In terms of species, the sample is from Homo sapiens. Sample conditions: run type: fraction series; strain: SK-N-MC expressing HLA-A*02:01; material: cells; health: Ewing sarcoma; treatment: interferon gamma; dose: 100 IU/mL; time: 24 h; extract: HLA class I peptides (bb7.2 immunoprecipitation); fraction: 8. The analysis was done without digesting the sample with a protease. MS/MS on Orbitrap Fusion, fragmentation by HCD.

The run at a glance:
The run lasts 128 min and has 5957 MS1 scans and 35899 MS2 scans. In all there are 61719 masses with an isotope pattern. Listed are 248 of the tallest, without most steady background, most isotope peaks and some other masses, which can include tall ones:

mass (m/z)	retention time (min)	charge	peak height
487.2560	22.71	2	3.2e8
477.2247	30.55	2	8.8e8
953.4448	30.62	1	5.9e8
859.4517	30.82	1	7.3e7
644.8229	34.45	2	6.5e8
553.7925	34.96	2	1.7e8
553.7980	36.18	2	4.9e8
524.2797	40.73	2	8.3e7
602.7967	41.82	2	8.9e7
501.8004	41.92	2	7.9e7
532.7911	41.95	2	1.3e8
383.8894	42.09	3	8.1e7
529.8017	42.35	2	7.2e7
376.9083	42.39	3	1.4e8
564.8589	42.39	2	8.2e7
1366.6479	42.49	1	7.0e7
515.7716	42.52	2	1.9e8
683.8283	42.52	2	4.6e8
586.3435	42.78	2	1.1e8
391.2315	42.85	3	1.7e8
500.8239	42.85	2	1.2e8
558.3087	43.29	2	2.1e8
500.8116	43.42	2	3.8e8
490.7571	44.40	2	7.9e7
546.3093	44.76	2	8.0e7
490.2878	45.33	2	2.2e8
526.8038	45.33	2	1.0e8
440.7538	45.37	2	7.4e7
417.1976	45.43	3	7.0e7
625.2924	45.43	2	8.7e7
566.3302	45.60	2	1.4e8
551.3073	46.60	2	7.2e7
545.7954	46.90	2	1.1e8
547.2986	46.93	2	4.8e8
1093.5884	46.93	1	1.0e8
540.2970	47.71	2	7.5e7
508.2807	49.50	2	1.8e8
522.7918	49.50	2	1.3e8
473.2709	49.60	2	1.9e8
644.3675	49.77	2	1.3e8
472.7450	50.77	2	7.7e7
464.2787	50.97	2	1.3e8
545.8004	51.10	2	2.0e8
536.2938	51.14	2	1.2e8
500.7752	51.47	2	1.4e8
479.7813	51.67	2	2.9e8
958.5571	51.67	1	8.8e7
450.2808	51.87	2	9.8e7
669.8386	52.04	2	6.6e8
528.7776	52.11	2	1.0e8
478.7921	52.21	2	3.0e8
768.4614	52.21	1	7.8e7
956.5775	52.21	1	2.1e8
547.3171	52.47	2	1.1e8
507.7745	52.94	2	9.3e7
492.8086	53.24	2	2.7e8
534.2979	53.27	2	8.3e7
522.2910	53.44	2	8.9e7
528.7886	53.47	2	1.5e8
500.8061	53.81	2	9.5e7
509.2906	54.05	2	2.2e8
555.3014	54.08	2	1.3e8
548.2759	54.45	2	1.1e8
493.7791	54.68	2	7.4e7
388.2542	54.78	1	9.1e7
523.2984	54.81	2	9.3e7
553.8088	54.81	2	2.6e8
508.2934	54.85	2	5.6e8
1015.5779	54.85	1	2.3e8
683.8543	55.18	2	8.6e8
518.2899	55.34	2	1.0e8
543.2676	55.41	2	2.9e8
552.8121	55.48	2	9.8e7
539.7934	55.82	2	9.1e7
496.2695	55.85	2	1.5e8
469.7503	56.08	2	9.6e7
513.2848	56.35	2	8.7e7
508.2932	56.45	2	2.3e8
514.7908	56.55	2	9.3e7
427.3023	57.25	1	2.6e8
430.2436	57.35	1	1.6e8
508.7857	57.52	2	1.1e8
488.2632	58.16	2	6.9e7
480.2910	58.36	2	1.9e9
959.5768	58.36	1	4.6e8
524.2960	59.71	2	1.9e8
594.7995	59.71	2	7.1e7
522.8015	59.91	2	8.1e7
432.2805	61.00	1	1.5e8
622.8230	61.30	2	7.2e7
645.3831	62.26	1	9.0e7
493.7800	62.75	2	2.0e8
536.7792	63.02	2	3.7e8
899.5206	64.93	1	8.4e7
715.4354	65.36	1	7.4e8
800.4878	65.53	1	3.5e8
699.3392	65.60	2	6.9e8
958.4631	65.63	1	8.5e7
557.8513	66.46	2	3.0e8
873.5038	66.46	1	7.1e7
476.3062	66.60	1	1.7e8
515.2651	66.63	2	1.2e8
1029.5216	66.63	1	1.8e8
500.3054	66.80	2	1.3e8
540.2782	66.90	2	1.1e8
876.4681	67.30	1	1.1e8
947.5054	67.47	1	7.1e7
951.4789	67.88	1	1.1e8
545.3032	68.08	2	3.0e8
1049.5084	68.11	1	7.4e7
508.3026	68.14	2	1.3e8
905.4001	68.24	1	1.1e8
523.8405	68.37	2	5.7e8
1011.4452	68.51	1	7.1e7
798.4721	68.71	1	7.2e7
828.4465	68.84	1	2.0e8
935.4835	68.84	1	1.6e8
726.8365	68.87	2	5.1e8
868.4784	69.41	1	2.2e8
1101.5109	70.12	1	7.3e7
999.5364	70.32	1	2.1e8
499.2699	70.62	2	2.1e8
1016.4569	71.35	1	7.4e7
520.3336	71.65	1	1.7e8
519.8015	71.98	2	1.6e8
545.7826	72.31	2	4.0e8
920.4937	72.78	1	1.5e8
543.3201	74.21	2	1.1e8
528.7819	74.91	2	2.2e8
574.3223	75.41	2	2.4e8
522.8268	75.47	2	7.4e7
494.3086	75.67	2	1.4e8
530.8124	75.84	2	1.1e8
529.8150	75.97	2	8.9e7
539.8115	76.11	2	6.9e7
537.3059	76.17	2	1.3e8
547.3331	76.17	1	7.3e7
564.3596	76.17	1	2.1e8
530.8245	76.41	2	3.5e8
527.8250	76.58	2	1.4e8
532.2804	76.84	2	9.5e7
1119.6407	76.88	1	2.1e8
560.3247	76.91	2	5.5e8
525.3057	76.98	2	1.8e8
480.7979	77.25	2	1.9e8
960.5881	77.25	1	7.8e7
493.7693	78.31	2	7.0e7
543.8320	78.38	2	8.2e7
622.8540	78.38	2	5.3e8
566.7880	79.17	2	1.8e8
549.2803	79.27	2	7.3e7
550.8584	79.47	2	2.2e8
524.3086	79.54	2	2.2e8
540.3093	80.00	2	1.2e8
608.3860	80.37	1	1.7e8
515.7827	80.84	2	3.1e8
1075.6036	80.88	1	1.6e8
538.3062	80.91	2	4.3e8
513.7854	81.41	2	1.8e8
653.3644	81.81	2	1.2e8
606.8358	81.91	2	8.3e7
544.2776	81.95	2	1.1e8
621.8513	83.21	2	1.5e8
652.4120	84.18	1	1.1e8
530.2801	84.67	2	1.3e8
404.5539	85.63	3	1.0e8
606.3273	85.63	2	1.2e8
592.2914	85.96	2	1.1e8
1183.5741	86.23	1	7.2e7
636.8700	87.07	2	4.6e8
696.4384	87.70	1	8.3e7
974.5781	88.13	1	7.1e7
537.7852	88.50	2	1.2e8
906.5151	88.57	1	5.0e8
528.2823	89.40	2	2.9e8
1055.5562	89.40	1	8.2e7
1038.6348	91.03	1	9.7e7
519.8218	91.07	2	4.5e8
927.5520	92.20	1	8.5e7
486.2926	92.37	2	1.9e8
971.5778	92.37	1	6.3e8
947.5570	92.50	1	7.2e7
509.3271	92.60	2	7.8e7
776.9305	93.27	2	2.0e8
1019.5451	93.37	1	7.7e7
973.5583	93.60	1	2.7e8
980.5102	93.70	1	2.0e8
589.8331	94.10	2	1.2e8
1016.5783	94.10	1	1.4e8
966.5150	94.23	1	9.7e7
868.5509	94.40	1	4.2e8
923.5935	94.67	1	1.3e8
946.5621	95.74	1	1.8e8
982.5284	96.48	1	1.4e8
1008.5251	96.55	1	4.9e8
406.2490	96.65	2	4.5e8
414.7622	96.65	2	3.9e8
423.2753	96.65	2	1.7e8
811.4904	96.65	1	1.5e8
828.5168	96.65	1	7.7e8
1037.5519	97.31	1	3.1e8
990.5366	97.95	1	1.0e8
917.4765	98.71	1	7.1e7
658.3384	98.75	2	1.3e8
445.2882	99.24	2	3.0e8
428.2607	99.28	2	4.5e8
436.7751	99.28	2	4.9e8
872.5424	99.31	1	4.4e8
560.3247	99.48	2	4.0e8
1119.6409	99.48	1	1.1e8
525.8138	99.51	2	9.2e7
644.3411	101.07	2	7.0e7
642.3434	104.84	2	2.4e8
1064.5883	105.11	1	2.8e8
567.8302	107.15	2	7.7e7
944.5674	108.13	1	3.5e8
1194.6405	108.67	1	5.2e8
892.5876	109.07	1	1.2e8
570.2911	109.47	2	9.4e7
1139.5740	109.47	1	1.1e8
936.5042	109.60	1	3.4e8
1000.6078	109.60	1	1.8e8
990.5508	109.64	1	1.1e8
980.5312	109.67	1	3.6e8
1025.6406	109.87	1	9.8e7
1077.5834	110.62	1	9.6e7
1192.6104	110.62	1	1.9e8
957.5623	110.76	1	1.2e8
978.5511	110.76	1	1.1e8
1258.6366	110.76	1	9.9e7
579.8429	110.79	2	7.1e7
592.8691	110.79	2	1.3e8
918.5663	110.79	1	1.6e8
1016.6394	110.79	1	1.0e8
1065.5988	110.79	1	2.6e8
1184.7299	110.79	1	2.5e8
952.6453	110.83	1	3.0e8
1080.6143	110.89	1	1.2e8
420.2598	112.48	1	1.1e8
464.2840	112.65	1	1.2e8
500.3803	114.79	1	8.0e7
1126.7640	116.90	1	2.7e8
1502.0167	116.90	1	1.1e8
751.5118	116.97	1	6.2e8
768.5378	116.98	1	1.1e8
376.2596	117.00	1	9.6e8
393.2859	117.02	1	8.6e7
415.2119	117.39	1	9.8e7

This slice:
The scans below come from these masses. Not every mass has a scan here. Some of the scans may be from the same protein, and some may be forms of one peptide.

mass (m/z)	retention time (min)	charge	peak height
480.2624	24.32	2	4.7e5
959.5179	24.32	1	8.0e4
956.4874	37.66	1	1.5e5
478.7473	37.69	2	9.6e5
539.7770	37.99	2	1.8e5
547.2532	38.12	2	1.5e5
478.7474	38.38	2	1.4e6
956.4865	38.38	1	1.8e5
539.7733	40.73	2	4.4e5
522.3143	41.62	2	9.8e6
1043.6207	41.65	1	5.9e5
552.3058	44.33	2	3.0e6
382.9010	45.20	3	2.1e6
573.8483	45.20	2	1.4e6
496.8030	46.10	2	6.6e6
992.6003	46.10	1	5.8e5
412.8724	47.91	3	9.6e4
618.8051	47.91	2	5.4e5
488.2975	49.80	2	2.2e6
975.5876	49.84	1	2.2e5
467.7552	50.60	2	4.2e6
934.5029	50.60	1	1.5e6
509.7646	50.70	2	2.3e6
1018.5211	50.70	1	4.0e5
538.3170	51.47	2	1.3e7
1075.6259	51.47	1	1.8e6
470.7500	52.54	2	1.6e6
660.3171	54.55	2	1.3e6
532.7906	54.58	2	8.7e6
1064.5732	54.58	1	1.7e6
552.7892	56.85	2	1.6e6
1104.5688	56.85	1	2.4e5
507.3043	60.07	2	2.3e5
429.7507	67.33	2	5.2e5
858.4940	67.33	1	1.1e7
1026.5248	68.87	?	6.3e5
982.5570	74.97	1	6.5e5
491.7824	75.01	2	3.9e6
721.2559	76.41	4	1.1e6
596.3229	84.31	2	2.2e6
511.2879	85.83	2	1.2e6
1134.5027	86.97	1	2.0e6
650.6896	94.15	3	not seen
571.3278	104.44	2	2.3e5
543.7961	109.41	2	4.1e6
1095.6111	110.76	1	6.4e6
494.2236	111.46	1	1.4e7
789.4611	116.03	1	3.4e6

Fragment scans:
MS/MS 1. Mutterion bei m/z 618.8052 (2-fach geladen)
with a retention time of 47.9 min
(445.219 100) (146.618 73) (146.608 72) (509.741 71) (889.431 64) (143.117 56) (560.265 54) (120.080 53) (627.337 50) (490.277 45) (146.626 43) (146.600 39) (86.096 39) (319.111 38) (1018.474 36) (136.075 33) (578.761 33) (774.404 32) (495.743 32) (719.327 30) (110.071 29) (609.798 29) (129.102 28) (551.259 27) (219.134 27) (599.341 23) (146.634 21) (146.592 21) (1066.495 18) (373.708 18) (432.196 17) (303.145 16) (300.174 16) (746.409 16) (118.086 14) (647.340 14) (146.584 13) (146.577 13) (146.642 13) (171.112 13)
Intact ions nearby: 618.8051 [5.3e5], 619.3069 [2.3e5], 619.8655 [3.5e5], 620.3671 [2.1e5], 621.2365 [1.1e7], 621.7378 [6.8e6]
Peptide: GLYRHFDETV
Estimated confidence: secure
Source protein: Dolichyl-diphosphooligosaccharide--protein glycosyltransferase subunit 1 (RPN1, P04843)
Matched peaks: imm(L/I) (86.096) | imm(H) (110.071) | y1+ (118.086) | imm(F) (120.080) | imm(Y) (136.075) | a2+ (143.117) | b2+ (171.112) | y2+ (219.134) | b7++ (445.219) | b4+ (490.277) | b8++ (509.741) | b9-H2O++ (551.259) | b9++ (560.265) | a5+ (599.341) | parent-H2O++ (609.798) | b5+ (627.337) | a6+ (746.409) | b6+ (774.404) | b7+ (889.431) | b8+ (1018.474) | y8+ (1066.495)

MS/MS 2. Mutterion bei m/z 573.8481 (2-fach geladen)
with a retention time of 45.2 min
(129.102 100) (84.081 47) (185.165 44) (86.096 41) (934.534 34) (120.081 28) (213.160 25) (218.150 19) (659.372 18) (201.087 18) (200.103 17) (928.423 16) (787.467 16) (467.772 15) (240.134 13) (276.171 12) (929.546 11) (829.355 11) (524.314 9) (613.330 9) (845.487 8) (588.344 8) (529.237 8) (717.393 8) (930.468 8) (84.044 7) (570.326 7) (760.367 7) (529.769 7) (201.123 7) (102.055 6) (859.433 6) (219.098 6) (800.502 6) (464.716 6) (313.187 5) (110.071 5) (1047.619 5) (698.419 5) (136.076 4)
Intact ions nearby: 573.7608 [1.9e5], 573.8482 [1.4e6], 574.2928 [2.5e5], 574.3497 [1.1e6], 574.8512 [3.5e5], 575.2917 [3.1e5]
Peptide: VLFKAQLEKA
Estimated confidence: secure
Source protein: Aurora kinase A (AURKA, O14965)
Matched peaks: imm(E-H2O) (84.044) | imm(K-NH3) (84.081) | imm(L/I) (86.096) | imm(E) (102.055) | imm(F) (120.081) | a2+ (185.165) | int. AQ (200.103) | y2-NH3+ (201.123) | b2+ (213.160) | y2+ (218.150) | int. FK (276.171) | int. AQL (313.187) | y8++ (467.772) | y9++ (524.314) | y5-H2O+ (570.326) | y6+ (659.372) | y7+ (787.467) | b7+ (800.502) | b8+ (929.546) | y8+ (934.534) | y9+ (1047.619)
Probably co-isolated: RLIDDM(+15.99)VAQA, charge 2, m/z 574.29; its peaks: b5+ (613.330) | b6+ (760.367) | b7+ (859.433) | b8+ (930.468)

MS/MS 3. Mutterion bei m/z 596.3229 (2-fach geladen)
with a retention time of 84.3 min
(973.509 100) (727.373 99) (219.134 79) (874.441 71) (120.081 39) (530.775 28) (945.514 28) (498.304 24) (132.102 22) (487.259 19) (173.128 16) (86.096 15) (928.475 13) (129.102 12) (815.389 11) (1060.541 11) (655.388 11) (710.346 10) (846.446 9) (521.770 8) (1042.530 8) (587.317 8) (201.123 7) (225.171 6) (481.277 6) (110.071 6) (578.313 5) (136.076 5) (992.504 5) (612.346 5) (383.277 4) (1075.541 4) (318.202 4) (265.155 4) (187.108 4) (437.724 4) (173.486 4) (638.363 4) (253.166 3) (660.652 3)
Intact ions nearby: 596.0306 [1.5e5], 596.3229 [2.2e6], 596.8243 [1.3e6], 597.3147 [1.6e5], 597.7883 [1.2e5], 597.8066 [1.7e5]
Peptide: RLLDGGDFVSL
Estimated confidence: secure
Source protein: Early estrogen-induced gene 1 protein (EEIG1, Q5T9C2)
Matched peaks: imm(L/I) (86.096) | imm(F) (120.081) | y1+ (132.102) | int. VS (187.108) | y2-H2O+ (201.123) | y2+ (219.134) | b2-NH3+ (253.166) | y3+ (318.202) | b3+ (383.277) | b8++ (437.724) | b4-NH3+ (481.277) | b9++ (487.259) | b4+ (498.304) | b10-H2O++ (521.770) | b10++ (530.775) | parent-H2O++ (587.317) | b6+ (612.346) | b7-NH3+ (710.346) | b7+ (727.373) | a8+ (846.446) | b8+ (874.441) | a9+ (945.514) | b9+ (973.509) | b10-H2O+ (1042.530) | b10+ (1060.541)

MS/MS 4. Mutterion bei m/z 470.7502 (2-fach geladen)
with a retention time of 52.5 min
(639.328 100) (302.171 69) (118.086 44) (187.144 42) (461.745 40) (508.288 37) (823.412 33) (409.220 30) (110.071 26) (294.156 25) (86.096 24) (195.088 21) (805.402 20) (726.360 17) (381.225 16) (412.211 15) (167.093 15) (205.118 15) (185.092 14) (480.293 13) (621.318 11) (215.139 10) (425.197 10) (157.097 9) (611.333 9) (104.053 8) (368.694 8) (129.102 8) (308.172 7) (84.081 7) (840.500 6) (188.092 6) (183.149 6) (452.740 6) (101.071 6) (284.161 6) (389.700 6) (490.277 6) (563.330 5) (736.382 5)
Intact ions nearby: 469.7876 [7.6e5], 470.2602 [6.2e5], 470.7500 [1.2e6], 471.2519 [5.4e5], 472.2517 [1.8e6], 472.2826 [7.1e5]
Peptide: TLGHVMPSV
Estimated confidence: secure
Source protein: Zinc fingers and homeoboxes protein 2 (ZHX2, Q9Y6X8)
Matched peaks: imm(L/I) (86.096) | imm(M) (104.053) | imm(H) (110.071) | y1+ (118.086) | int. PS-CO (157.097) | int. GH-CO (167.093) | int. PS (185.092) | a2+ (187.144) | int. GH (195.088) | y2+ (205.118) | b2+ (215.139) | y3-H2O+ (284.161) | int. GHV (294.156) | y3+ (302.171) | int. LGH (308.172) | b7++ (368.694) | a4+ (381.225) | b4+ (409.220) | b8++ (412.211) | int. GHVM (425.197) | parent-H2O++ (461.745) | a5+ (480.293) | b5-H2O+ (490.277) | b5+ (508.288) | a6+ (611.333) | b6-H2O+ (621.318) | b6+ (639.328) | y7+ (726.360) | b7+ (736.382) | b8-H2O+ (805.402) | b8+ (823.412)

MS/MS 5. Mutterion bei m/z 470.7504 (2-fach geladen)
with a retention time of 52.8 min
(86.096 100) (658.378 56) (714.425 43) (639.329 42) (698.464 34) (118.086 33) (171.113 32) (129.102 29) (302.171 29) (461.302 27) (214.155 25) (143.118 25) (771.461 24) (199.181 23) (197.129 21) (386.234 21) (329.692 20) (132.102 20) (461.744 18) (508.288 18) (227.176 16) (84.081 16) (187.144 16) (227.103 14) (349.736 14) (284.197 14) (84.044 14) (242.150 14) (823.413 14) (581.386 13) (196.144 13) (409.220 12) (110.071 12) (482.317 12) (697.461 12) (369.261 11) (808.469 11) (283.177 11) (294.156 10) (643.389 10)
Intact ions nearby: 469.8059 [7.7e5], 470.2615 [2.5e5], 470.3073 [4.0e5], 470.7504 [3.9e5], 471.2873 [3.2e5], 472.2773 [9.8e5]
The same precursor as scan 4 and at about the same time. The peaks in common include that scan's b4+, b5+, b6+, b8+, y1+ and y3+.
Peptide: TLGHVMPSV
Estimated confidence: probable
Source protein: Zinc fingers and homeoboxes protein 2 (ZHX2, Q9Y6X8)
Matched peaks: imm(L/I) (86.096) | imm(H) (110.071) | y1+ (118.086) | a2+ (187.144) | b2-H2O+ (197.129) | int. GHV (294.156) | y3+ (302.171) | b4+ (409.220) | parent-H2O++ (461.744) | b5+ (508.288) | b6+ (639.329) | b8+ (823.413)

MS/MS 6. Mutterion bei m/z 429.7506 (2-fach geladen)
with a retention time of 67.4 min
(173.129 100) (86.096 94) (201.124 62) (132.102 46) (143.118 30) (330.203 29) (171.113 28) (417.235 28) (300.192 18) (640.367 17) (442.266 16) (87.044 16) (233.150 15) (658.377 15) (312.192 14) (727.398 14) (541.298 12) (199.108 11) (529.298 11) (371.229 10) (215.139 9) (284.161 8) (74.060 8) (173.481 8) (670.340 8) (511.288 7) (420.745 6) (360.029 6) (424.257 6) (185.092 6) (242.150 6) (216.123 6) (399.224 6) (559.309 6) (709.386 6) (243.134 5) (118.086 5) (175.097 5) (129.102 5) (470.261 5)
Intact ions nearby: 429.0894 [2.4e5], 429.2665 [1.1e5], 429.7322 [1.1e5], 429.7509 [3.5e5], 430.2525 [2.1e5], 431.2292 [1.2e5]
Peptide: SLVAASPTL
Estimated confidence: secure
Source protein: Serine/threonine-protein kinase N2 (PKN2, Q16513)
Matched peaks: imm(T) (74.060) | imm(L/I) (86.096) | y1+ (132.102) | int. VA-CO (143.118) | int. VA (171.113) | a2+ (173.129) | int. SP (185.092) | int. PT (199.108) | b2+ (201.124) | y2-H2O+ (215.139) | y2+ (233.150) | int. VAA (242.150) | b3+ (300.192) | y3-H2O+ (312.192) | y3+ (330.203) | b4+ (371.229) | y4-H2O+ (399.224) | y4+ (417.235) | parent-H2O++ (420.745) | b5-H2O+ (424.257) | b5+ (442.266) | y5-H2O+ (470.261) | b6-H2O+ (511.288) | b6+ (529.298) | y6-H2O+ (541.298) | y6+ (559.309) | y7-H2O+ (640.367) | y7+ (658.377) | b8-H2O+ (709.386) | b8+ (727.398)

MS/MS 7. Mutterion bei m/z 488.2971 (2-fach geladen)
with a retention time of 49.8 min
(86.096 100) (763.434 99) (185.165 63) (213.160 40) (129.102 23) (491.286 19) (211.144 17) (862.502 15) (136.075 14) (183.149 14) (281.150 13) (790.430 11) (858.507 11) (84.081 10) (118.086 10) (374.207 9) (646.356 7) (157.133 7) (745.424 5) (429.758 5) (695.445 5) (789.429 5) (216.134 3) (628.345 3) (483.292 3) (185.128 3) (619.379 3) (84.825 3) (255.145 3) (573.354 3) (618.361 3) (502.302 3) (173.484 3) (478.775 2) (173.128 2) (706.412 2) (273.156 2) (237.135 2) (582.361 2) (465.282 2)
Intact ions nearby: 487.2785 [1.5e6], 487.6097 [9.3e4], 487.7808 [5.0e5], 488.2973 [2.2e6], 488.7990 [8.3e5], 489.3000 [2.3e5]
Peptide: IVGSKPLYV
Estimated confidence: secure
Source protein: Polyadenylate-binding protein 4 (PABPC4, Q13310)
Matched peaks: imm(K-NH3) (84.081) | imm(L/I) (86.096) | y1+ (118.086) | imm(Y) (136.075) | int. PL-CO (183.149) | a2+ (185.165) | int. PL (211.144) | b2+ (213.160) | int. SK (216.134) | int. GSK-H2O (255.145) | int. GSK (273.156) | y2+ (281.150) | int. PLY (374.207) | b8++ (429.758) | y4+ (491.286) | int. KPLY (502.302) | b6+ (582.361) | y5+ (619.379) | b7+ (695.445) | y6+ (706.412) | y7-H2O+ (745.424) | y7+ (763.434) | b8+ (858.507) | y8+ (862.502)

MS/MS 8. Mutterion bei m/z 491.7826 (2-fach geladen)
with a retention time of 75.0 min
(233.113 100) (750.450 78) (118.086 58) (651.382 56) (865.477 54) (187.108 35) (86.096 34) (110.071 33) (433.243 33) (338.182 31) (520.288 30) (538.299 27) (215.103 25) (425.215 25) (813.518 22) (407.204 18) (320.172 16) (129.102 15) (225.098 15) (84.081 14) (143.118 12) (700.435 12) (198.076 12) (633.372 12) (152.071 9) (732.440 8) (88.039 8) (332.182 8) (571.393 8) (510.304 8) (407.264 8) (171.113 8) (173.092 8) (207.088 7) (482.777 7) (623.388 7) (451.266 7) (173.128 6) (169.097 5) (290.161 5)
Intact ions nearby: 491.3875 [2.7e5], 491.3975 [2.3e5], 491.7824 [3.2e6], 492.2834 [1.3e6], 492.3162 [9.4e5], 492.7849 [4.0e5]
Peptide: SLHSLLVDV
Estimated confidence: secure
Source protein: Nuclear receptor subfamily 4immunitygroup A member 1 (NR4A1, P22736)
Matched peaks: imm(L/I) (86.096) | imm(D) (88.039) | imm(H) (110.071) | y1+ (118.086) | a2+ (173.128) | int. HS-H2O (207.088) | y2-H2O+ (215.103) | int. HS (225.098) | y2+ (233.113) | b3-H2O+ (320.172) | y3+ (332.182) | b3+ (338.182) | b4-H2O+ (407.204) | b4+ (425.215) | b8++ (433.243) | int. LHSL (451.266) | parent-H2O++ (482.777) | a5+ (510.304) | b5-H2O+ (520.288) | b5+ (538.299) | a6+ (623.388) | b6-H2O+ (633.372) | b6+ (651.382) | b7-H2O+ (732.440) | b7+ (750.450) | b8+ (865.477)

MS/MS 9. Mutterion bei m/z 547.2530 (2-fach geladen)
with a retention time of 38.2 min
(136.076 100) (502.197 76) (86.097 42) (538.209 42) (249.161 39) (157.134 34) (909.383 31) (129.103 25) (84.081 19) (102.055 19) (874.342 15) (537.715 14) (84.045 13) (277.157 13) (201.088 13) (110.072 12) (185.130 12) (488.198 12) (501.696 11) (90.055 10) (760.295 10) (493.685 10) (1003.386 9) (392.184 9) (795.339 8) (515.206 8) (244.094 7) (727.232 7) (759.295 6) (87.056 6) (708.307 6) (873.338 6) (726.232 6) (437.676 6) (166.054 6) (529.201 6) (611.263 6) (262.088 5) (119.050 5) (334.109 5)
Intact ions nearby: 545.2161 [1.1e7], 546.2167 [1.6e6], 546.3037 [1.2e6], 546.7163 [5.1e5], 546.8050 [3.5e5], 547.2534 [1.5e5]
Peptide: AINSYEHIM(+15.99)
Estimated confidence: secure
Source protein: Intraflagellar transport protein 88 homolog (IFT88, Q13099)
Matched peaks: imm(E-H2O) (84.045) | imm(L/I) (86.097) | imm(N) (87.056) | imm(E) (102.055) | imm(H) (110.072) | imm(Y) (136.076) | a2+ (157.134) | y1+ (166.054) | b2+ (185.130) | y5+ (708.307) | y6+ (795.339) | y7+ (909.383)

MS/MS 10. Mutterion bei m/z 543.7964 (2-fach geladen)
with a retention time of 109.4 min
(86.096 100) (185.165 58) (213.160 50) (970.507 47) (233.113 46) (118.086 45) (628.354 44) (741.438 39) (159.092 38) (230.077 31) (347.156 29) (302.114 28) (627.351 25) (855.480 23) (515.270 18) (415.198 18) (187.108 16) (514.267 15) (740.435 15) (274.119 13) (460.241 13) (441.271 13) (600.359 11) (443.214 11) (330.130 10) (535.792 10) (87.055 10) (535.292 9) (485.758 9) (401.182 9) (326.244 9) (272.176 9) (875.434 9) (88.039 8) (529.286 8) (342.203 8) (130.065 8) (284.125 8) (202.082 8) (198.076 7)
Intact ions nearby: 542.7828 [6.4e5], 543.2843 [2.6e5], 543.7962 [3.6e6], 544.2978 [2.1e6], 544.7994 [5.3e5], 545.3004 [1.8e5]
Peptide: VLIDWINDV
Estimated confidence: uncertain
Also possible: VLLDWINDV, uncertain
Leucine and isoleucine cannot be told apart here.
Source protein: Alpha-parvin (PARVA, Q9NVD7) (or a close relative)
Matched peaks, assuming the first: imm(L/I) (86.096) | imm(N) (87.055) | imm(D) (88.039) | y1+ (118.086) | imm(W) (159.092) | a2+ (185.165) | int. ND-CO (202.082) | b2+ (213.160) | int. ND (230.077) | y2+ (233.113) | int. DW-CO (274.119) | int. DW (302.114) | b3+ (326.244) | y3-NH3+ (330.130) | int. LID (342.203) | y3+ (347.156) | int. IDW (415.198) | b4+ (441.271) | y4-NH3+ (443.214) | y4+ (460.241) | b5+ (627.351) | b6+ (740.435)

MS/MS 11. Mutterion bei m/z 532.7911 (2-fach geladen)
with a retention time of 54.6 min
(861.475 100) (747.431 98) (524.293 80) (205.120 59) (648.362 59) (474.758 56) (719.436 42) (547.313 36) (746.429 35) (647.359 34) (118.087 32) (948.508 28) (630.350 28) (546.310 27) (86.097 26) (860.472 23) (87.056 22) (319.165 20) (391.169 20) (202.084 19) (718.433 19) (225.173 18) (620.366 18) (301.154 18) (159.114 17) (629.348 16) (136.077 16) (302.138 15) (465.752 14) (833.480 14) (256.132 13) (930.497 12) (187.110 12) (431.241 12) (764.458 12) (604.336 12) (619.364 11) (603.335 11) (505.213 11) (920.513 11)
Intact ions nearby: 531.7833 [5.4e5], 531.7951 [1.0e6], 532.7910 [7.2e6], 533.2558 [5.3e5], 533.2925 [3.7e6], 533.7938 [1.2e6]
Peptide: RIFETVNSV
Estimated confidence: secure
Source protein: Serine/threonine-protein kinase N2 (PKN2, Q16513)
Matched peaks: imm(L/I) (86.097) | imm(N) (87.056) | y1+ (118.087) | y2-H2O+ (187.110) | y2+ (205.120) | y3-H2O+ (301.154) | y3-NH3+ (302.138) | y3+ (319.165) | b4+ (546.310) | a5+ (619.364) | b5-H2O+ (629.348) | b5+ (647.359) | a6+ (718.433) | b6+ (746.429) | b7+ (860.472)

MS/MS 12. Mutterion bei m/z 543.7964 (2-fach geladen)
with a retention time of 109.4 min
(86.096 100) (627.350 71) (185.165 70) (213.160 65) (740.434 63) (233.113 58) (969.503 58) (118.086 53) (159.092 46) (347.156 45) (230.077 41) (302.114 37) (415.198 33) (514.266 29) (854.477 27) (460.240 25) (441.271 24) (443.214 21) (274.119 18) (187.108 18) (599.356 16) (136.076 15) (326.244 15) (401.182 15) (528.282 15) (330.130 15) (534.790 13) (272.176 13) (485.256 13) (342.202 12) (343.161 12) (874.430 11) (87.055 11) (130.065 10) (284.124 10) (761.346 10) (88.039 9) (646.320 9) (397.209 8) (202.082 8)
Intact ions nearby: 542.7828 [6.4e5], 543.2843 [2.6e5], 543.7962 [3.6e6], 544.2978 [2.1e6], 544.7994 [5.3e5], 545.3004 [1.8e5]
Peptide: VLIDWINDV
Estimated confidence: uncertain
Also possible: VLLDWINDV, uncertain
Leucine and isoleucine cannot be told apart here.
Source protein: Alpha-parvin (PARVA, Q9NVD7) (or a close relative)
Matched peaks, assuming the first: imm(L/I) (86.096) | imm(N) (87.055) | imm(D) (88.039) | y1+ (118.086) | imm(W) (159.092) | a2+ (185.165) | int. ND-CO (202.082) | b2+ (213.160) | int. ND (230.077) | y2+ (233.113) | int. DW-CO (274.119) | int. DW (302.114) | b3+ (326.244) | y3-NH3+ (330.130) | int. LID (342.202) | int. IND (343.161) | y3+ (347.156) | int. IDW (415.198) | b4+ (441.271) | y4-NH3+ (443.214) | y4+ (460.240) | int. LIDW (528.282) | parent-H2O++ (534.790) | a5+ (599.356) | b5+ (627.350) | y5+ (646.320) | b6+ (740.434) | y6+ (761.346) | b7+ (854.477) | y7+ (874.430) | b8+ (969.503)

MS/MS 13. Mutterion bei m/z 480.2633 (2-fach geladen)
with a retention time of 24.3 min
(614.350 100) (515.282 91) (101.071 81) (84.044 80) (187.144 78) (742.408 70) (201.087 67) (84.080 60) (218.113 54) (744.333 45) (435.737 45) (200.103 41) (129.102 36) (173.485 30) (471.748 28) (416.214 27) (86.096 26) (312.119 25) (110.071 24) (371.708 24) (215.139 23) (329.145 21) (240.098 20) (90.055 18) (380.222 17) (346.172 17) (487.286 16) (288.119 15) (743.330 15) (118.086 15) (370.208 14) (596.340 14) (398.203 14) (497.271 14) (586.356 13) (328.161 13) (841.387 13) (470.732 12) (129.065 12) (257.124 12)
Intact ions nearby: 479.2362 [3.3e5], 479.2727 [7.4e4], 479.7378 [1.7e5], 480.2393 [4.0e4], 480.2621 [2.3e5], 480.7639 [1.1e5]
Peptide: KTADVVQQA
Estimated confidence: secure
Source protein: Testis-expressed protein 9 (TEX9, Q8N6V9)
Matched peaks: imm(Q-NH3) (84.044) | imm(K-NH3) (84.080) | y1+ (90.055) | imm(Q) (101.071) | y2-H2O+ (200.103) | y2-NH3+ (201.087) | y2+ (218.113) | int. QQ (257.124) | int. TAD (288.119) | y3-H2O+ (328.161) | y3-NH3+ (329.145) | y3+ (346.172) | b7++ (371.708) | b4-H2O+ (398.203) | b4+ (416.214) | b8++ (435.737) | parent-NH3++ (471.748) | a5+ (487.286) | b5-H2O+ (497.271) | b5+ (515.282) | a6+ (586.356) | b6-H2O+ (596.340) | b6+ (614.350) | b7+ (742.408)

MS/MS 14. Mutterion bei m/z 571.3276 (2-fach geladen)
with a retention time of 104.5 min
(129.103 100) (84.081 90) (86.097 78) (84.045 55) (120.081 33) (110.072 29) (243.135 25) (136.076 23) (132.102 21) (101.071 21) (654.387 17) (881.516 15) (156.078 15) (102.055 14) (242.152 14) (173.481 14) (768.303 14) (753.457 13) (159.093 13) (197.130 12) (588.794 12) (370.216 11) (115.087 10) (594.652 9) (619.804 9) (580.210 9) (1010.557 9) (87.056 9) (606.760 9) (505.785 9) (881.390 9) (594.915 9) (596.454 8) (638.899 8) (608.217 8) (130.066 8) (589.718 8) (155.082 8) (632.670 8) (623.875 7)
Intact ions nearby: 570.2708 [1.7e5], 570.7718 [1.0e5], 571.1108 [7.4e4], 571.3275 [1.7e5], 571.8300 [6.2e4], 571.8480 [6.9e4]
Peptide: QLLEGLVQEL
Estimated confidence: secure
Source protein: Signal transducer and activator of transcription 5A (STAT5A, P42229) (or a close relative)
Matched peaks: imm(E-H2O) (84.045) | imm(L/I) (86.097) | a1+ (101.071) | imm(E) (102.055) | y1+ (132.102) | b2+ (242.152) | y2-H2O+ (243.135) | b6+ (654.387) | b7+ (753.457) | b8+ (881.516) | b9+ (1010.557)

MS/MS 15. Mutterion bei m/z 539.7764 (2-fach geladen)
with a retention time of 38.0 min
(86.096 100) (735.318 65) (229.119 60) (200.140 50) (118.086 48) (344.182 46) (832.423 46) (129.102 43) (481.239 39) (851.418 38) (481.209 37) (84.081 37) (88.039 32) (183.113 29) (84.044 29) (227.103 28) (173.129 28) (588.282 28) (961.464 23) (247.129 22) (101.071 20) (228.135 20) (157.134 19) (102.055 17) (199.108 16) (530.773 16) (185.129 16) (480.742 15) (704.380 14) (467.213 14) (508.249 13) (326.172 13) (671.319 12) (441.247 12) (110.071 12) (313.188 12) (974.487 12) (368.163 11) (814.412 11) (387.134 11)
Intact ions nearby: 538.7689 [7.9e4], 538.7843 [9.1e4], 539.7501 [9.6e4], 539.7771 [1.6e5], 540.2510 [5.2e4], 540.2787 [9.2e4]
Peptide: NLM(+15.99)EKTVEV
Estimated confidence: secure
Source protein: Protein Jade-3 (JADE3, Q92613)
Matched peaks: imm(E-H2O) (84.044) | imm(K-NH3) (84.081) | imm(L/I) (86.096) | imm(E) (102.055) | y1+ (118.086) | a2+ (200.140) | b2+ (228.135) | y2-H2O+ (229.119) | y2+ (247.129) | y6-NH3++ (344.182) | b8++ (481.239) | parent-H2O++ (530.773) | y6+ (704.380) | b7-H2O+ (814.412) | b7+ (832.423) | y7+ (851.418) | b8+ (961.464)

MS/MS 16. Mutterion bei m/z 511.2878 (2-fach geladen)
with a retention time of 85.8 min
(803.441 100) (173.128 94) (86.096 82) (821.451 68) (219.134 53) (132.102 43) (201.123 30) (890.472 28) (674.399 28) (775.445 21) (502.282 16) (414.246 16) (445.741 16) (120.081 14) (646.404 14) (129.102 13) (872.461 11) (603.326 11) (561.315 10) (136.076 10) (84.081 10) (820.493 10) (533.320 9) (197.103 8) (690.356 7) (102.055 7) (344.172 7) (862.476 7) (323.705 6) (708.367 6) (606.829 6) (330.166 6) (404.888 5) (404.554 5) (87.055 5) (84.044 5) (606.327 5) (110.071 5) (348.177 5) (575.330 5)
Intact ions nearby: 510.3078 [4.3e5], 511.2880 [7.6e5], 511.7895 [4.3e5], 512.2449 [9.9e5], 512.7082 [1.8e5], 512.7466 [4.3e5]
Peptide: SLGRFLESL
Estimated confidence: secure
Source protein: Phosphatidylinositol N-acetylglucosaminyltransferase subunit Q (PIGQ, Q9BRB3)
Matched peaks: imm(E-H2O) (84.044) | imm(L/I) (86.096) | imm(E) (102.055) | imm(F) (120.081) | y1+ (132.102) | a2+ (173.128) | b2+ (201.123) | y2+ (219.134) | y3-H2O+ (330.166) | y3+ (348.177) | b4+ (414.246) | b8++ (445.741) | parent-H2O++ (502.282) | a5+ (533.320) | b5+ (561.315) | a6+ (646.404) | b6+ (674.399) | a7+ (775.445) | b7+ (803.441) | y7+ (821.451) | a8+ (862.476) | b8-H2O+ (872.461) | b8+ (890.472)

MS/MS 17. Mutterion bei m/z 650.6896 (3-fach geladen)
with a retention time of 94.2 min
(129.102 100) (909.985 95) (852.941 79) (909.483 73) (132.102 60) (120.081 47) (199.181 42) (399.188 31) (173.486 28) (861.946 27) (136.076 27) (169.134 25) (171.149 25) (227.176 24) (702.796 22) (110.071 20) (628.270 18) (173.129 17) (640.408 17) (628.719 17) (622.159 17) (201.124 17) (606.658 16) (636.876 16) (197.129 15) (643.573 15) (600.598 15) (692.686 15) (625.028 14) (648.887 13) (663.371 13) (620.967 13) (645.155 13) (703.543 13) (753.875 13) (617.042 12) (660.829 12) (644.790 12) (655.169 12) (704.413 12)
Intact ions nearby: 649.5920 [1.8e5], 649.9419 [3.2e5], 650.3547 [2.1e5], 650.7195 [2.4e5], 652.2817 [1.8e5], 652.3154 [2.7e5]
Peptide: unknown

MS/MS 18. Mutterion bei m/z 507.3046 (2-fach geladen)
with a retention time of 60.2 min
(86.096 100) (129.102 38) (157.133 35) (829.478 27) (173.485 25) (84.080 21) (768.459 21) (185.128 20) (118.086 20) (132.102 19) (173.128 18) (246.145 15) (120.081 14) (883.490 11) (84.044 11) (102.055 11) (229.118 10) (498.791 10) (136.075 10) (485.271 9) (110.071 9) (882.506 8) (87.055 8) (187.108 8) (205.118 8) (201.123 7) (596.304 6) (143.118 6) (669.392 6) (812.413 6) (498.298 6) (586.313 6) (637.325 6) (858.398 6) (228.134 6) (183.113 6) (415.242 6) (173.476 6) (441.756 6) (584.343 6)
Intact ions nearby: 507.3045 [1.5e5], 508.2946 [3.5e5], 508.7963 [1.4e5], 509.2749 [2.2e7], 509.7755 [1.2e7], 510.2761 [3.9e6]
Peptide: ALNEKLVNL
Estimated confidence: probable
Also possible: LAQEVKVNI, outside chance
More than one sequence is compatible with the scan.
Source protein: Eukaryotic translation initiation factor 3 subunit F (EIF3F, O00303)
Matched peaks, assuming the first: imm(E-H2O) (84.044) | imm(K-NH3) (84.080) | imm(L/I) (86.096) | imm(N) (87.055) | imm(E) (102.055) | y1+ (132.102) | a2+ (157.133) | b2+ (185.128) | y2-H2O+ (228.134) | y2-NH3+ (229.118) | y2+ (246.145) | y7++ (415.242) | b8++ (441.756) | int. LNEK (485.271) | parent-H2O++ (498.298) | parent-NH3++ (498.791) | b6+ (669.392) | b7+ (768.459) | y7+ (829.478) | b8+ (882.506)

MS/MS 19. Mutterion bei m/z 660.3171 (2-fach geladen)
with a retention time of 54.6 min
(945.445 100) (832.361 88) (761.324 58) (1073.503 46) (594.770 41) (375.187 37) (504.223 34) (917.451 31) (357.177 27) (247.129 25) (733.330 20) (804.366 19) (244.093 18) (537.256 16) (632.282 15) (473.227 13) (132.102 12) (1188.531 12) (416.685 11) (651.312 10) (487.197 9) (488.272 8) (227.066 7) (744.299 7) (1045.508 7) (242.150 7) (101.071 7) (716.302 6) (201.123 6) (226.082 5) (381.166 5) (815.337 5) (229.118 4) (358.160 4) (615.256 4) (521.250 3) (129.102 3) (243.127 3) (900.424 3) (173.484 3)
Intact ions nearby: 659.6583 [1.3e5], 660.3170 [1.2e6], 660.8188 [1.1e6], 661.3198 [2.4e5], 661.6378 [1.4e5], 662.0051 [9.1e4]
Peptide: RMTDQEAIQDL
Estimated confidence: secure
Source protein: Nucleophosmin (NPM1, P06748)
Matched peaks: imm(Q) (101.071) | y1+ (132.102) | y2-H2O+ (229.118) | int. IQ (242.150) | int. DQ (244.093) | y2+ (247.129) | y3-H2O+ (357.177) | y3-NH3+ (358.160) | y3+ (375.187) | b6++ (381.166) | b7++ (416.685) | b8++ (473.227) | b4-NH3+ (487.197) | y4+ (488.272) | b4+ (504.223) | b9++ (537.256) | b10++ (594.770) | b5-NH3+ (615.256) | b5+ (632.282) | parent-H2O++ (651.312) | a6+ (733.330) | b6-NH3+ (744.299) | b6+ (761.324) | a7+ (804.366) | b7-NH3+ (815.337) | b7+ (832.361) | a8+ (917.451) | b8+ (945.445) | a9+ (1045.508) | b9+ (1073.503) | b10+ (1188.531)

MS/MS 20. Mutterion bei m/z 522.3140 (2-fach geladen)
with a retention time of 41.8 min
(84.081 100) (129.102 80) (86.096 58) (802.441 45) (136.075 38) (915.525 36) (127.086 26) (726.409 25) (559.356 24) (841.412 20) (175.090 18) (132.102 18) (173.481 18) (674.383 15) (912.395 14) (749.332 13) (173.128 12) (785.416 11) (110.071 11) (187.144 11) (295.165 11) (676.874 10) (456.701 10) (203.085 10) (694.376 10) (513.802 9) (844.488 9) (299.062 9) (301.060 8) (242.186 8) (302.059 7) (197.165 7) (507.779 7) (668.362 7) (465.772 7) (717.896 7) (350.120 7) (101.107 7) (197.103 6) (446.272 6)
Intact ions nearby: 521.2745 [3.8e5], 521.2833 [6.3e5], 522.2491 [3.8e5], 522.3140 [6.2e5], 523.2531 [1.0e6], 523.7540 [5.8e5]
Peptide: KLQDGRITI
Estimated confidence: secure
Source protein: Outer kinetochore KNL1 complex subunit KNL1 (KNL1, Q8NG31)
Matched peaks: imm(K-NH3) (84.081) | imm(L/I) (86.096) | a1+ (101.107) | y1+ (132.102) | b2+ (242.186) | parent-NH3++ (513.802) | y5+ (559.356) | y6+ (674.383) | y7-NH3+ (785.416) | y7+ (802.441) | y8+ (915.525)

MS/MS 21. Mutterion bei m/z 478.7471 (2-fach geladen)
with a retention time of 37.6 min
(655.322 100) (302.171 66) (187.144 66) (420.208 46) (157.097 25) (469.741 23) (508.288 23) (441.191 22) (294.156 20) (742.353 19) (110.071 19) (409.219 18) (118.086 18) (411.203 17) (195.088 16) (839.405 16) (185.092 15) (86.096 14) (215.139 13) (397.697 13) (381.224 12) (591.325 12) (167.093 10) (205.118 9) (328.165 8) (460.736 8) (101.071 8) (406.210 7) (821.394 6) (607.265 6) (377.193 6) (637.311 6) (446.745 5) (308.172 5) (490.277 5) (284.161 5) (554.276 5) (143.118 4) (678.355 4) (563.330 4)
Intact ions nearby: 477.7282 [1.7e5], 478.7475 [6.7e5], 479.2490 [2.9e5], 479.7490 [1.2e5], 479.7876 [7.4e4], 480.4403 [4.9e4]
Relative to scan 5, the neutral mass is about 15.99 Da heavier. Recurring here: that scan's b4+, b5+, y1+ and y3+. Moved by the same mass: that scan's b6+ to 655.322, b8+ to 839.405.
Peptide: TLGHVM(+15.99)PSV
Estimated confidence: secure
Source protein: Zinc fingers and homeoboxes protein 2 (ZHX2, Q9Y6X8)
Matched peaks: imm(L/I) (86.096) | imm(H) (110.071) | y1+ (118.086) | int. PS-CO (157.097) | int. GH-CO (167.093) | int. PS (185.092) | a2+ (187.144) | int. GH (195.088) | y2+ (205.118) | b2+ (215.139) | y3-H2O+ (284.161) | int. GHV (294.156) | y3+ (302.171) | int. LGH (308.172) | b6++ (328.165) | a4+ (381.224) | b4+ (409.219) | b8-H2O++ (411.203) | b8++ (420.208) | int. GHVM(+15.99) (441.191) | parent-CH4SO++ (446.745) | parent-H2O++ (469.741) | b5-H2O+ (490.277) | b5+ (508.288) | b6-CH4SO+ (591.325) | b6-H2O+ (637.311) | b6+ (655.322) | y7-CH4SO+ (678.355) | y7+ (742.353) | b8-H2O+ (821.394) | b8+ (839.405)

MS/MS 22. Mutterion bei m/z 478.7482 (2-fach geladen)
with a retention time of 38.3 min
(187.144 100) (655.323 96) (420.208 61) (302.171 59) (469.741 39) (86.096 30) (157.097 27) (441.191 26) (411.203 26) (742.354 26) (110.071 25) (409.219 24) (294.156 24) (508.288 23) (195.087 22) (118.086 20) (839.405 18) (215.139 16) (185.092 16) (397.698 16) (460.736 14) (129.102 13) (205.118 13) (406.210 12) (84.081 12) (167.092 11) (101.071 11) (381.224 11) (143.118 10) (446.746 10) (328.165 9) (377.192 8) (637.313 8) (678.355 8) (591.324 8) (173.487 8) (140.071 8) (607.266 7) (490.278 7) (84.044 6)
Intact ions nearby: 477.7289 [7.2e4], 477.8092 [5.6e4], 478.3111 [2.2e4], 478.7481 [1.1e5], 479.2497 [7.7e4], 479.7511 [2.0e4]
Same precursor as scan 21. Shared peaks include scan 21's b6+, b6++, b8+, b8++, y1+, y2+, y3+ and y7+.
Peptide: TLGHVM(+15.99)PSV
Estimated confidence: secure
Source protein: Zinc fingers and homeoboxes protein 2 (ZHX2, Q9Y6X8)
Matched peaks: imm(L/I) (86.096) | imm(H) (110.071) | y1+ (118.086) | int. PS-CO (157.097) | int. GH-CO (167.092) | int. PS (185.092) | a2+ (187.144) | int. GH (195.087) | y2+ (205.118) | b2+ (215.139) | int. GHV (294.156) | y3+ (302.171) | b6++ (328.165) | a4+ (381.224) | b4+ (409.219) | b8-H2O++ (411.203) | b8++ (420.208) | int. GHVM(+15.99) (441.191) | parent-CH4SO++ (446.746) | parent-H2O++ (469.741) | b5-H2O+ (490.278) | b5+ (508.288) | b6-CH4SO+ (591.324) | b6-H2O+ (637.313) | b6+ (655.323) | y7-CH4SO+ (678.355) | y7+ (742.354) | b8+ (839.405)

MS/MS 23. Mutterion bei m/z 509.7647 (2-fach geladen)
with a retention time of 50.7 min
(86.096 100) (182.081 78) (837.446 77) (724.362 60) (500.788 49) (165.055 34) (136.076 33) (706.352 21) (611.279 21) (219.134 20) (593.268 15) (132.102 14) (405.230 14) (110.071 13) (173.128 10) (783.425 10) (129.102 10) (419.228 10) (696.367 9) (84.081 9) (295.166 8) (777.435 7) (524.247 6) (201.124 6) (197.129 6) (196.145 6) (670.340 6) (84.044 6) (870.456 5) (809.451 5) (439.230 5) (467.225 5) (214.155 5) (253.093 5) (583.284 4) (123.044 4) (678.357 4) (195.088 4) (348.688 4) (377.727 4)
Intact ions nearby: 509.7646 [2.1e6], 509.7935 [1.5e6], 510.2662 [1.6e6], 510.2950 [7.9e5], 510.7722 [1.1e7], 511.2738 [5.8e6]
Peptide: ITDHGSLIY
Estimated confidence: probable
Source protein: E3 ubiquitin-protein ligase TRIM21 (TRIM21, P19474)
Matched peaks: imm(L/I) (86.096) | imm(H) (110.071) | imm(Y) (136.076) | int. SL-CO (173.128) | y1+ (182.081) | int. HG (195.088) | b2-H2O+ (197.129) | int. SL (201.124) | int. DH (253.093) | y2+ (295.166) | b8++ (419.228) | a4+ (439.230) | b4+ (467.225) | b5+ (524.247) | a6+ (583.284) | b6-H2O+ (593.268) | b6+ (611.279) | a7+ (696.367) | b7-H2O+ (706.352) | b7+ (724.362) | a8+ (809.451) | b8+ (837.446)

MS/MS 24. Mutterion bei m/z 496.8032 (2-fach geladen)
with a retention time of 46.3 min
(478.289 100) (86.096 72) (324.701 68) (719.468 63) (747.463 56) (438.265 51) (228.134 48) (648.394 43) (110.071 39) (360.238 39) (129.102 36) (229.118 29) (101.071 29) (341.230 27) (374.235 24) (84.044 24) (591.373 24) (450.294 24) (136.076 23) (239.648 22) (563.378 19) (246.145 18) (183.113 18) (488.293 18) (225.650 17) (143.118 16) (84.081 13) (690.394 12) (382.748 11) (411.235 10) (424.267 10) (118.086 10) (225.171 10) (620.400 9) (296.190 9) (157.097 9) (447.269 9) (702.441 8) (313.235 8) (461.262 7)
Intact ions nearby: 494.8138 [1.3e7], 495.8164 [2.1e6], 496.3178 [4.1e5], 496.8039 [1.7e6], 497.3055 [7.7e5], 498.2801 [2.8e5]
Peptide: RLAHLGVQV
Estimated confidence: secure
Source protein: Dolichyl-diphosphooligosaccharide--protein glycosyltransferase subunit 1 (RPN1, P04843)
Matched peaks: imm(Q-NH3) (84.044) | imm(L/I) (86.096) | imm(Q) (101.071) | imm(H) (110.071) | y1+ (118.086) | int. GV-CO (129.102) | int. GV (157.097) | y2-H2O+ (228.134) | y2-NH3+ (229.118) | b4++ (239.648) | y2+ (246.145) | b5++ (296.190) | a3+ (313.235) | b6++ (324.701) | b3+ (341.230) | b7++ (374.235) | b8++ (438.265) | a4+ (450.294) | b4-NH3+ (461.262) | b4+ (478.289) | parent-NH3++ (488.293) | a5+ (563.378) | b5+ (591.373) | a6+ (620.400) | b6+ (648.394) | a7+ (719.468) | b7+ (747.463)

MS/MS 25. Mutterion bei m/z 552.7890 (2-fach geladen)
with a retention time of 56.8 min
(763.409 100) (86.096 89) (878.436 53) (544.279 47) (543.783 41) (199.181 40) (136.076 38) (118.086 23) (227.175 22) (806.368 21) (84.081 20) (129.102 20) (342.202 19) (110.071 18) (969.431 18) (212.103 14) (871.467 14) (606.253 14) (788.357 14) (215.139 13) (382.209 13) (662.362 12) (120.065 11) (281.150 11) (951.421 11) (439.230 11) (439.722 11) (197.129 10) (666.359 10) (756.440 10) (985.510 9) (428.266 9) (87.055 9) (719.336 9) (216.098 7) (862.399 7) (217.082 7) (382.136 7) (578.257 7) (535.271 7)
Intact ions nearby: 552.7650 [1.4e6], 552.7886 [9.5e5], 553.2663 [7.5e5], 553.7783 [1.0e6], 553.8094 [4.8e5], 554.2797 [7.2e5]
Peptide: KLWTGGLDNT
Estimated confidence: probable
Source protein: Transducin-like enhancer protein 3 (TLE3, Q04726) (or a close relative)
Matched peaks: imm(K-NH3) (84.081) | imm(L/I) (86.096) | imm(N) (87.055) | y1+ (120.065) | y2-H2O+ (216.098) | y2-NH3+ (217.082) | b3+ (428.266) | parent-H2O++ (543.783) | parent-NH3++ (544.279) | b7+ (756.440) | b8+ (871.467) | b9+ (985.510)

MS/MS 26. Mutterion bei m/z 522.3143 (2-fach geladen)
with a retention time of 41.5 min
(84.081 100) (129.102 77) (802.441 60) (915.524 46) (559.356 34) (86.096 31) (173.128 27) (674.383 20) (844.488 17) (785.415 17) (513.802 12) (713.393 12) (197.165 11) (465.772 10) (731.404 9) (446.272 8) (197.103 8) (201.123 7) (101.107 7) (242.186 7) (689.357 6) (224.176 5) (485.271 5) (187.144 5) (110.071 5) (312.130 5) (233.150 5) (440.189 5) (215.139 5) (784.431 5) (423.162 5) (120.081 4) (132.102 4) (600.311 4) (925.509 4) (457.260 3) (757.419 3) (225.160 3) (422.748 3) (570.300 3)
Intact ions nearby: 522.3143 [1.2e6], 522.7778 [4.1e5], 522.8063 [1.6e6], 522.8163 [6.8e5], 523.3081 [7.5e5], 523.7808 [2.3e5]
Same precursor as scan 20 and at about the same time. Shared peaks include scan 20's b2+, y1+, y5+, y6+, y7+ and y8+.
Peptide: KLQDGRITI
Estimated confidence: secure
Source protein: Outer kinetochore KNL1 complex subunit KNL1 (KNL1, Q8NG31)
Matched peaks: imm(K-NH3) (84.081) | imm(L/I) (86.096) | a1+ (101.107) | y1+ (132.102) | y2-H2O+ (215.139) | b2-H2O+ (224.176) | b2-NH3+ (225.160) | y2+ (233.150) | b2+ (242.186) | b4+ (485.271) | parent-NH3++ (513.802) | y5+ (559.356) | y6+ (674.383) | y7-H2O+ (784.431) | y7-NH3+ (785.415) | y7+ (802.441) | y8+ (915.524)

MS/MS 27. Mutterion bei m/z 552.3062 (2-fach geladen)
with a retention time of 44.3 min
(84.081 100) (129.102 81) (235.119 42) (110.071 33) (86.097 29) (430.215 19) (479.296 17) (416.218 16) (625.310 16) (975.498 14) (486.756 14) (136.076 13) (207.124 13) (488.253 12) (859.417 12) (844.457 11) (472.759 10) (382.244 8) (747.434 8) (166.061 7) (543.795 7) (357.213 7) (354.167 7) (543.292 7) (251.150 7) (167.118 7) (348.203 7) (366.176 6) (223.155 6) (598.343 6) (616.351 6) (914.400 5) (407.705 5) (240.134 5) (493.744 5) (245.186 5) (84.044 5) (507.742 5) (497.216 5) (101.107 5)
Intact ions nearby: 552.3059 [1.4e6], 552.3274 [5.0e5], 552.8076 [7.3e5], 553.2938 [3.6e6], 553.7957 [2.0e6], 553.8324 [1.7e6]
Peptide: KMLDHPHII
Estimated confidence: secure
Source protein: Serine/threonine-protein kinase SIK2 (SIK2, Q9H0K1)
Matched peaks: imm(K-NH3) (84.081) | imm(L/I) (86.097) | a1+ (101.107) | imm(H) (110.071) | y2+ (245.186) | int. PHI (348.203) | int. LDH (366.176) | y3+ (382.244) | b7++ (430.215) | y4+ (479.296) | b8++ (486.756) | b4+ (488.253) | int. MLDH (497.216) | parent-H2O++ (543.292) | parent-NH3++ (543.795) | y5+ (616.351) | b5+ (625.310) | y7+ (844.457) | b7+ (859.417) | y8+ (975.498)

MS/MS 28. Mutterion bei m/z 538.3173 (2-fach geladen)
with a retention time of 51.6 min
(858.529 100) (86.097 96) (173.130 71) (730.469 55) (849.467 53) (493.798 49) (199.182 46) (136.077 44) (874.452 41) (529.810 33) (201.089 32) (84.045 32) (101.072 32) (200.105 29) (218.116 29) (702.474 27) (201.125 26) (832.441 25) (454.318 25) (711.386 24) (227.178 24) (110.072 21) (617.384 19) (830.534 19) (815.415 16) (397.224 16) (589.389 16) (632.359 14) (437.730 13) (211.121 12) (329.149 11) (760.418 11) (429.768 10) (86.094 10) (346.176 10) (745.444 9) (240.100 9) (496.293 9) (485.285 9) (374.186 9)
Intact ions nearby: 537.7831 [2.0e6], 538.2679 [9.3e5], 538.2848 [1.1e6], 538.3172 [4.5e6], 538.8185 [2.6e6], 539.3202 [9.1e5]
Peptide: LLARYIQQA
Estimated confidence: secure
Source protein: Cholecystokinin (CCK, P06307)
Matched peaks: imm(Q-NH3) (84.045) | imm(L/I) (86.097) | imm(Q) (101.072) | imm(Y) (136.077) | a2+ (199.182) | y2-H2O+ (200.105) | y2-NH3+ (201.089) | y2+ (218.116) | b2+ (227.178) | y3-NH3+ (329.149) | y3+ (346.176) | b7++ (429.768) | b4+ (454.318) | b8-NH3++ (485.285) | b8++ (493.798) | parent-NH3++ (529.810) | a5+ (589.389) | b5+ (617.384) | a6+ (702.474) | b6+ (730.469) | a7+ (830.534) | y7-NH3+ (832.441) | y7+ (849.467) | b7+ (858.529)
Probably co-isolated: SLYSQVHQI, charge 2, m/z 537.78; its peaks: b2+ (201.125) | y3+ (397.224) | y4+ (496.293) | y6+ (711.386) | b7+ (815.415) | y7+ (874.452)

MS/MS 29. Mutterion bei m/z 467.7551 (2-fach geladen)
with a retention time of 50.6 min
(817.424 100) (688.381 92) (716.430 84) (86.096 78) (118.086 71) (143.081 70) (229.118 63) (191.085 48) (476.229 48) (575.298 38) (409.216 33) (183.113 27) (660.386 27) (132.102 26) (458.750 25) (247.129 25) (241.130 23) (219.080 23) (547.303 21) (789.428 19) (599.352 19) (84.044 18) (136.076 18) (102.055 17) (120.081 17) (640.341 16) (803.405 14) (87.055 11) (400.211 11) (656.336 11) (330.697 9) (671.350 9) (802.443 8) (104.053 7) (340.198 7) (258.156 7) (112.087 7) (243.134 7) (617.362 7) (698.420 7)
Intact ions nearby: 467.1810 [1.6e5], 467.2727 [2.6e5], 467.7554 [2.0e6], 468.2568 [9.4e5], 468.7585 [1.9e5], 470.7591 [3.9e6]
Peptide: SMTRVIEV
Estimated confidence: secure
Source protein: Dolichyl-diphosphooligosaccharide--protein glycosyltransferase subunit 1 (RPN1, P04843)
Matched peaks: imm(E-H2O) (84.044) | imm(L/I) (86.096) | imm(E) (102.055) | imm(M) (104.053) | imm(R-NH3) (112.087) | y1+ (118.086) | a2+ (191.085) | b2+ (219.080) | y2-H2O+ (229.118) | int. IE (243.134) | y2+ (247.129) | int. TR (258.156) | b7-H2O++ (400.211) | b7++ (409.216) | parent-H2O++ (458.750) | b4+ (476.229) | a5+ (547.303) | b5+ (575.298) | a6+ (660.386) | b6-NH3+ (671.350) | b6+ (688.381) | y6-H2O+ (698.420) | y6+ (716.430) | a7+ (789.428) | b7+ (817.424)

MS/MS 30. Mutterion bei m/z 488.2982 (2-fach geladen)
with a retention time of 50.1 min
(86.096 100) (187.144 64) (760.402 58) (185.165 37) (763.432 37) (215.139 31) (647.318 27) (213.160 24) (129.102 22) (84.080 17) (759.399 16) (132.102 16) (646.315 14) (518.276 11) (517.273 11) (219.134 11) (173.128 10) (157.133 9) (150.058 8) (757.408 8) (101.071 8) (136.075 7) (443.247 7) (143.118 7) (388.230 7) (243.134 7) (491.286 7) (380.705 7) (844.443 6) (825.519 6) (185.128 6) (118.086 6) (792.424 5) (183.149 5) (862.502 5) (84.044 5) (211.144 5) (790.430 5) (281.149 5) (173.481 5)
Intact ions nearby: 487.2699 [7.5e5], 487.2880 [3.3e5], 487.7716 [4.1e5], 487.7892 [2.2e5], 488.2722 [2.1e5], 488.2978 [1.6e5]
Same precursor as scan 7 and at about the same time. Recurring here: that scan's b2+, y1+, y2+, y4+, y7+ and y8+.
Peptide: IVGSKPLYV
Estimated confidence: secure
Source protein: Polyadenylate-binding protein 4 (PABPC4, Q13310)
Matched peaks: imm(K-NH3) (84.080) | imm(L/I) (86.096) | y1+ (118.086) | imm(Y) (136.075) | a2+ (185.165) | b2+ (213.160) | y2+ (281.149) | y4+ (491.286) | y7+ (763.432) | y8+ (862.502)

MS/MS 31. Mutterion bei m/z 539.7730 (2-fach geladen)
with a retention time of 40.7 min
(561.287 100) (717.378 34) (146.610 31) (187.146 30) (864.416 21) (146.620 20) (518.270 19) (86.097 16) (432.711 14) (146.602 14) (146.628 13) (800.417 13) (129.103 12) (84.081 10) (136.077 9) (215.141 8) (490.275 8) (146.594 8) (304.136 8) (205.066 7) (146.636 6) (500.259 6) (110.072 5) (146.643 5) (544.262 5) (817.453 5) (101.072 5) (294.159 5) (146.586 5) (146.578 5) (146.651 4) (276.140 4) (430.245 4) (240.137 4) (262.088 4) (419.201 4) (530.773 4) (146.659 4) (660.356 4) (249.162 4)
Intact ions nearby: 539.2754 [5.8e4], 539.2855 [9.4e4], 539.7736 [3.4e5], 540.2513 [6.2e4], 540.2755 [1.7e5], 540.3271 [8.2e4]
Peptide: TLM(+15.99)GVPGRTM
Estimated confidence: probable
Source protein: Eukaryotic translation initiation factor 3 subunit F (EIF3F, O00303)
Matched peaks: imm(L/I) (86.097) | a2+ (187.146) | int. M(+15.99)G (205.066) | b2+ (215.141) | int. M(+15.99)GV (304.136) | b4+ (419.201) | y8++ (432.711) | a5+ (490.275) | b5-H2O+ (500.259) | b5+ (518.270) | parent-H2O++ (530.773) | y5-NH3+ (544.262) | y5+ (561.287) | y6+ (660.356) | y7+ (717.378) | y8-CH4SO+ (800.417) | y8+ (864.416)

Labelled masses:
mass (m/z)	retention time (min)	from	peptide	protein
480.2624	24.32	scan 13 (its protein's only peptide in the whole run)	KTADVVQQA	TEX9 (rests on one peptide)
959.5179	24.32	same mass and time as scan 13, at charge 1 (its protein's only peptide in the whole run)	KTADVVQQA	TEX9 (rests on one peptide)
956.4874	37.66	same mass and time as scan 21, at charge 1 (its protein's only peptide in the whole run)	TLGHVM(+15.99)PSV	ZHX2 (rests on one peptide)
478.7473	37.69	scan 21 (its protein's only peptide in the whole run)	TLGHVM(+15.99)PSV	ZHX2 (rests on one peptide)
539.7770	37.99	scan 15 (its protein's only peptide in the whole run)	NLM(+15.99)EKTVEV	JADE3 (rests on one peptide)
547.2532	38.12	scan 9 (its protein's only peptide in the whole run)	AINSYEHIM(+15.99)	IFT88 (rests on one peptide)
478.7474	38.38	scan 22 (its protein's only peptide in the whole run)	TLGHVM(+15.99)PSV	ZHX2 (rests on one peptide)
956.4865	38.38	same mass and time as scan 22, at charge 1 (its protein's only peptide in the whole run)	TLGHVM(+15.99)PSV	ZHX2 (rests on one peptide)
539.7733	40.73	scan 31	TLM(+15.99)GVPGRTM	EIF3F
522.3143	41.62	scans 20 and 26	KLQDGRITI	KNL1
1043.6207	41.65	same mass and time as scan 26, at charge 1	KLQDGRITI	KNL1
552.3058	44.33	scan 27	KMLDHPHII	SIK2
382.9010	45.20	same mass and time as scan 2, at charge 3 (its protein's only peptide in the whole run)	VLFKAQLEKA	AURKA (rests on one peptide)
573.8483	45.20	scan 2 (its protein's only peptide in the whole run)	VLFKAQLEKA	AURKA (rests on one peptide)
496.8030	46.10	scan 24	RLAHLGVQV	RPN1
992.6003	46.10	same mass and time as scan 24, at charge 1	RLAHLGVQV	RPN1
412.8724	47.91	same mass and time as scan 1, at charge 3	GLYRHFDETV	RPN1
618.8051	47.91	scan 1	GLYRHFDETV	RPN1
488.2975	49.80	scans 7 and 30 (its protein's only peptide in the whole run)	IVGSKPLYV	PABPC4 (rests on one peptide)
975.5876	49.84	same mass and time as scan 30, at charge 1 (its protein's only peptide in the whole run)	IVGSKPLYV	PABPC4 (rests on one peptide)
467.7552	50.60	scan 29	SMTRVIEV	RPN1
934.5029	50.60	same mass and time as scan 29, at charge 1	SMTRVIEV	RPN1
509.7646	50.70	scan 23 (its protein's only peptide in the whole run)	ITDHGSLIY	TRIM21 (rests on one peptide)
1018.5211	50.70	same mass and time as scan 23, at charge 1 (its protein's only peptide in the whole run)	ITDHGSLIY	TRIM21 (rests on one peptide)
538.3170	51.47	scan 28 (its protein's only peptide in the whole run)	LLARYIQQA	CCK (rests on one peptide)
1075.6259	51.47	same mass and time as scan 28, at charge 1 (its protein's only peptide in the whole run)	LLARYIQQA	CCK (rests on one peptide)
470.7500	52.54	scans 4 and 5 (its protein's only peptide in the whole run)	TLGHVMPSV	ZHX2 (rests on one peptide)
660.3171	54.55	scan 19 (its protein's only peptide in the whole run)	RMTDQEAIQDL	NPM1 (rests on one peptide)
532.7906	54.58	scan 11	RIFETVNSV	PKN2
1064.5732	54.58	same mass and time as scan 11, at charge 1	RIFETVNSV	PKN2
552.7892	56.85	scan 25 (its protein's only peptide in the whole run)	KLWTGGLDNT	TLE3 (or a close relative) (rests on one peptide)
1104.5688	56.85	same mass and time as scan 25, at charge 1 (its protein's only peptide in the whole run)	KLWTGGLDNT	TLE3 (or a close relative) (rests on one peptide)
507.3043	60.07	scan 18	ALNEKLVNL	EIF3F
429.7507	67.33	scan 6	SLVAASPTL	PKN2
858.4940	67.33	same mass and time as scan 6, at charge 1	SLVAASPTL	PKN2
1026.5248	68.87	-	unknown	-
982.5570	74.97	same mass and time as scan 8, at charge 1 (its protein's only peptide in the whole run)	SLHSLLVDV	NR4A1 (rests on one peptide)
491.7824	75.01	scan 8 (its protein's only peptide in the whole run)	SLHSLLVDV	NR4A1 (rests on one peptide)
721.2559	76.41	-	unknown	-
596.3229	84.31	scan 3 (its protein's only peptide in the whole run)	RLLDGGDFVSL	EEIG1 (rests on one peptide)
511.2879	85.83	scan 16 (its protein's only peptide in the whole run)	SLGRFLESL	PIGQ (rests on one peptide)
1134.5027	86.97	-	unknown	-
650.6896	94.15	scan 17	unknown	-
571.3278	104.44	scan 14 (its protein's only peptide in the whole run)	QLLEGLVQEL	STAT5A (or a close relative) (rests on one peptide)
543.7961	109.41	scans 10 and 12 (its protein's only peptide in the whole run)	VLIDWINDV (I or L uncertain)	PARVA (or a close relative) (rests on one peptide)
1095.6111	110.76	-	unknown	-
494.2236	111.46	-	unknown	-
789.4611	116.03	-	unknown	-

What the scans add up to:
- Scans 1, 24 and 29: 3 peptides of Dolichyl-diphosphooligosaccharide--protein glycosyltransferase subunit 1 (RPN1, P04843). These scans cover residues 80-88, 229-236 and 491-500 of its 607 residues.
- Scans 6 and 11: 2 peptides of Serine/threonine-protein kinase N2 (PKN2, Q16513). These scans cover residues 297-305 and 707-715 of its 984 residues.
- Scans 18 and 31: 2 peptides of Eukaryotic translation initiation factor 3 subunit F (EIF3F, O00303). These scans cover residues 219-228 and 349-357 of its 357 residues.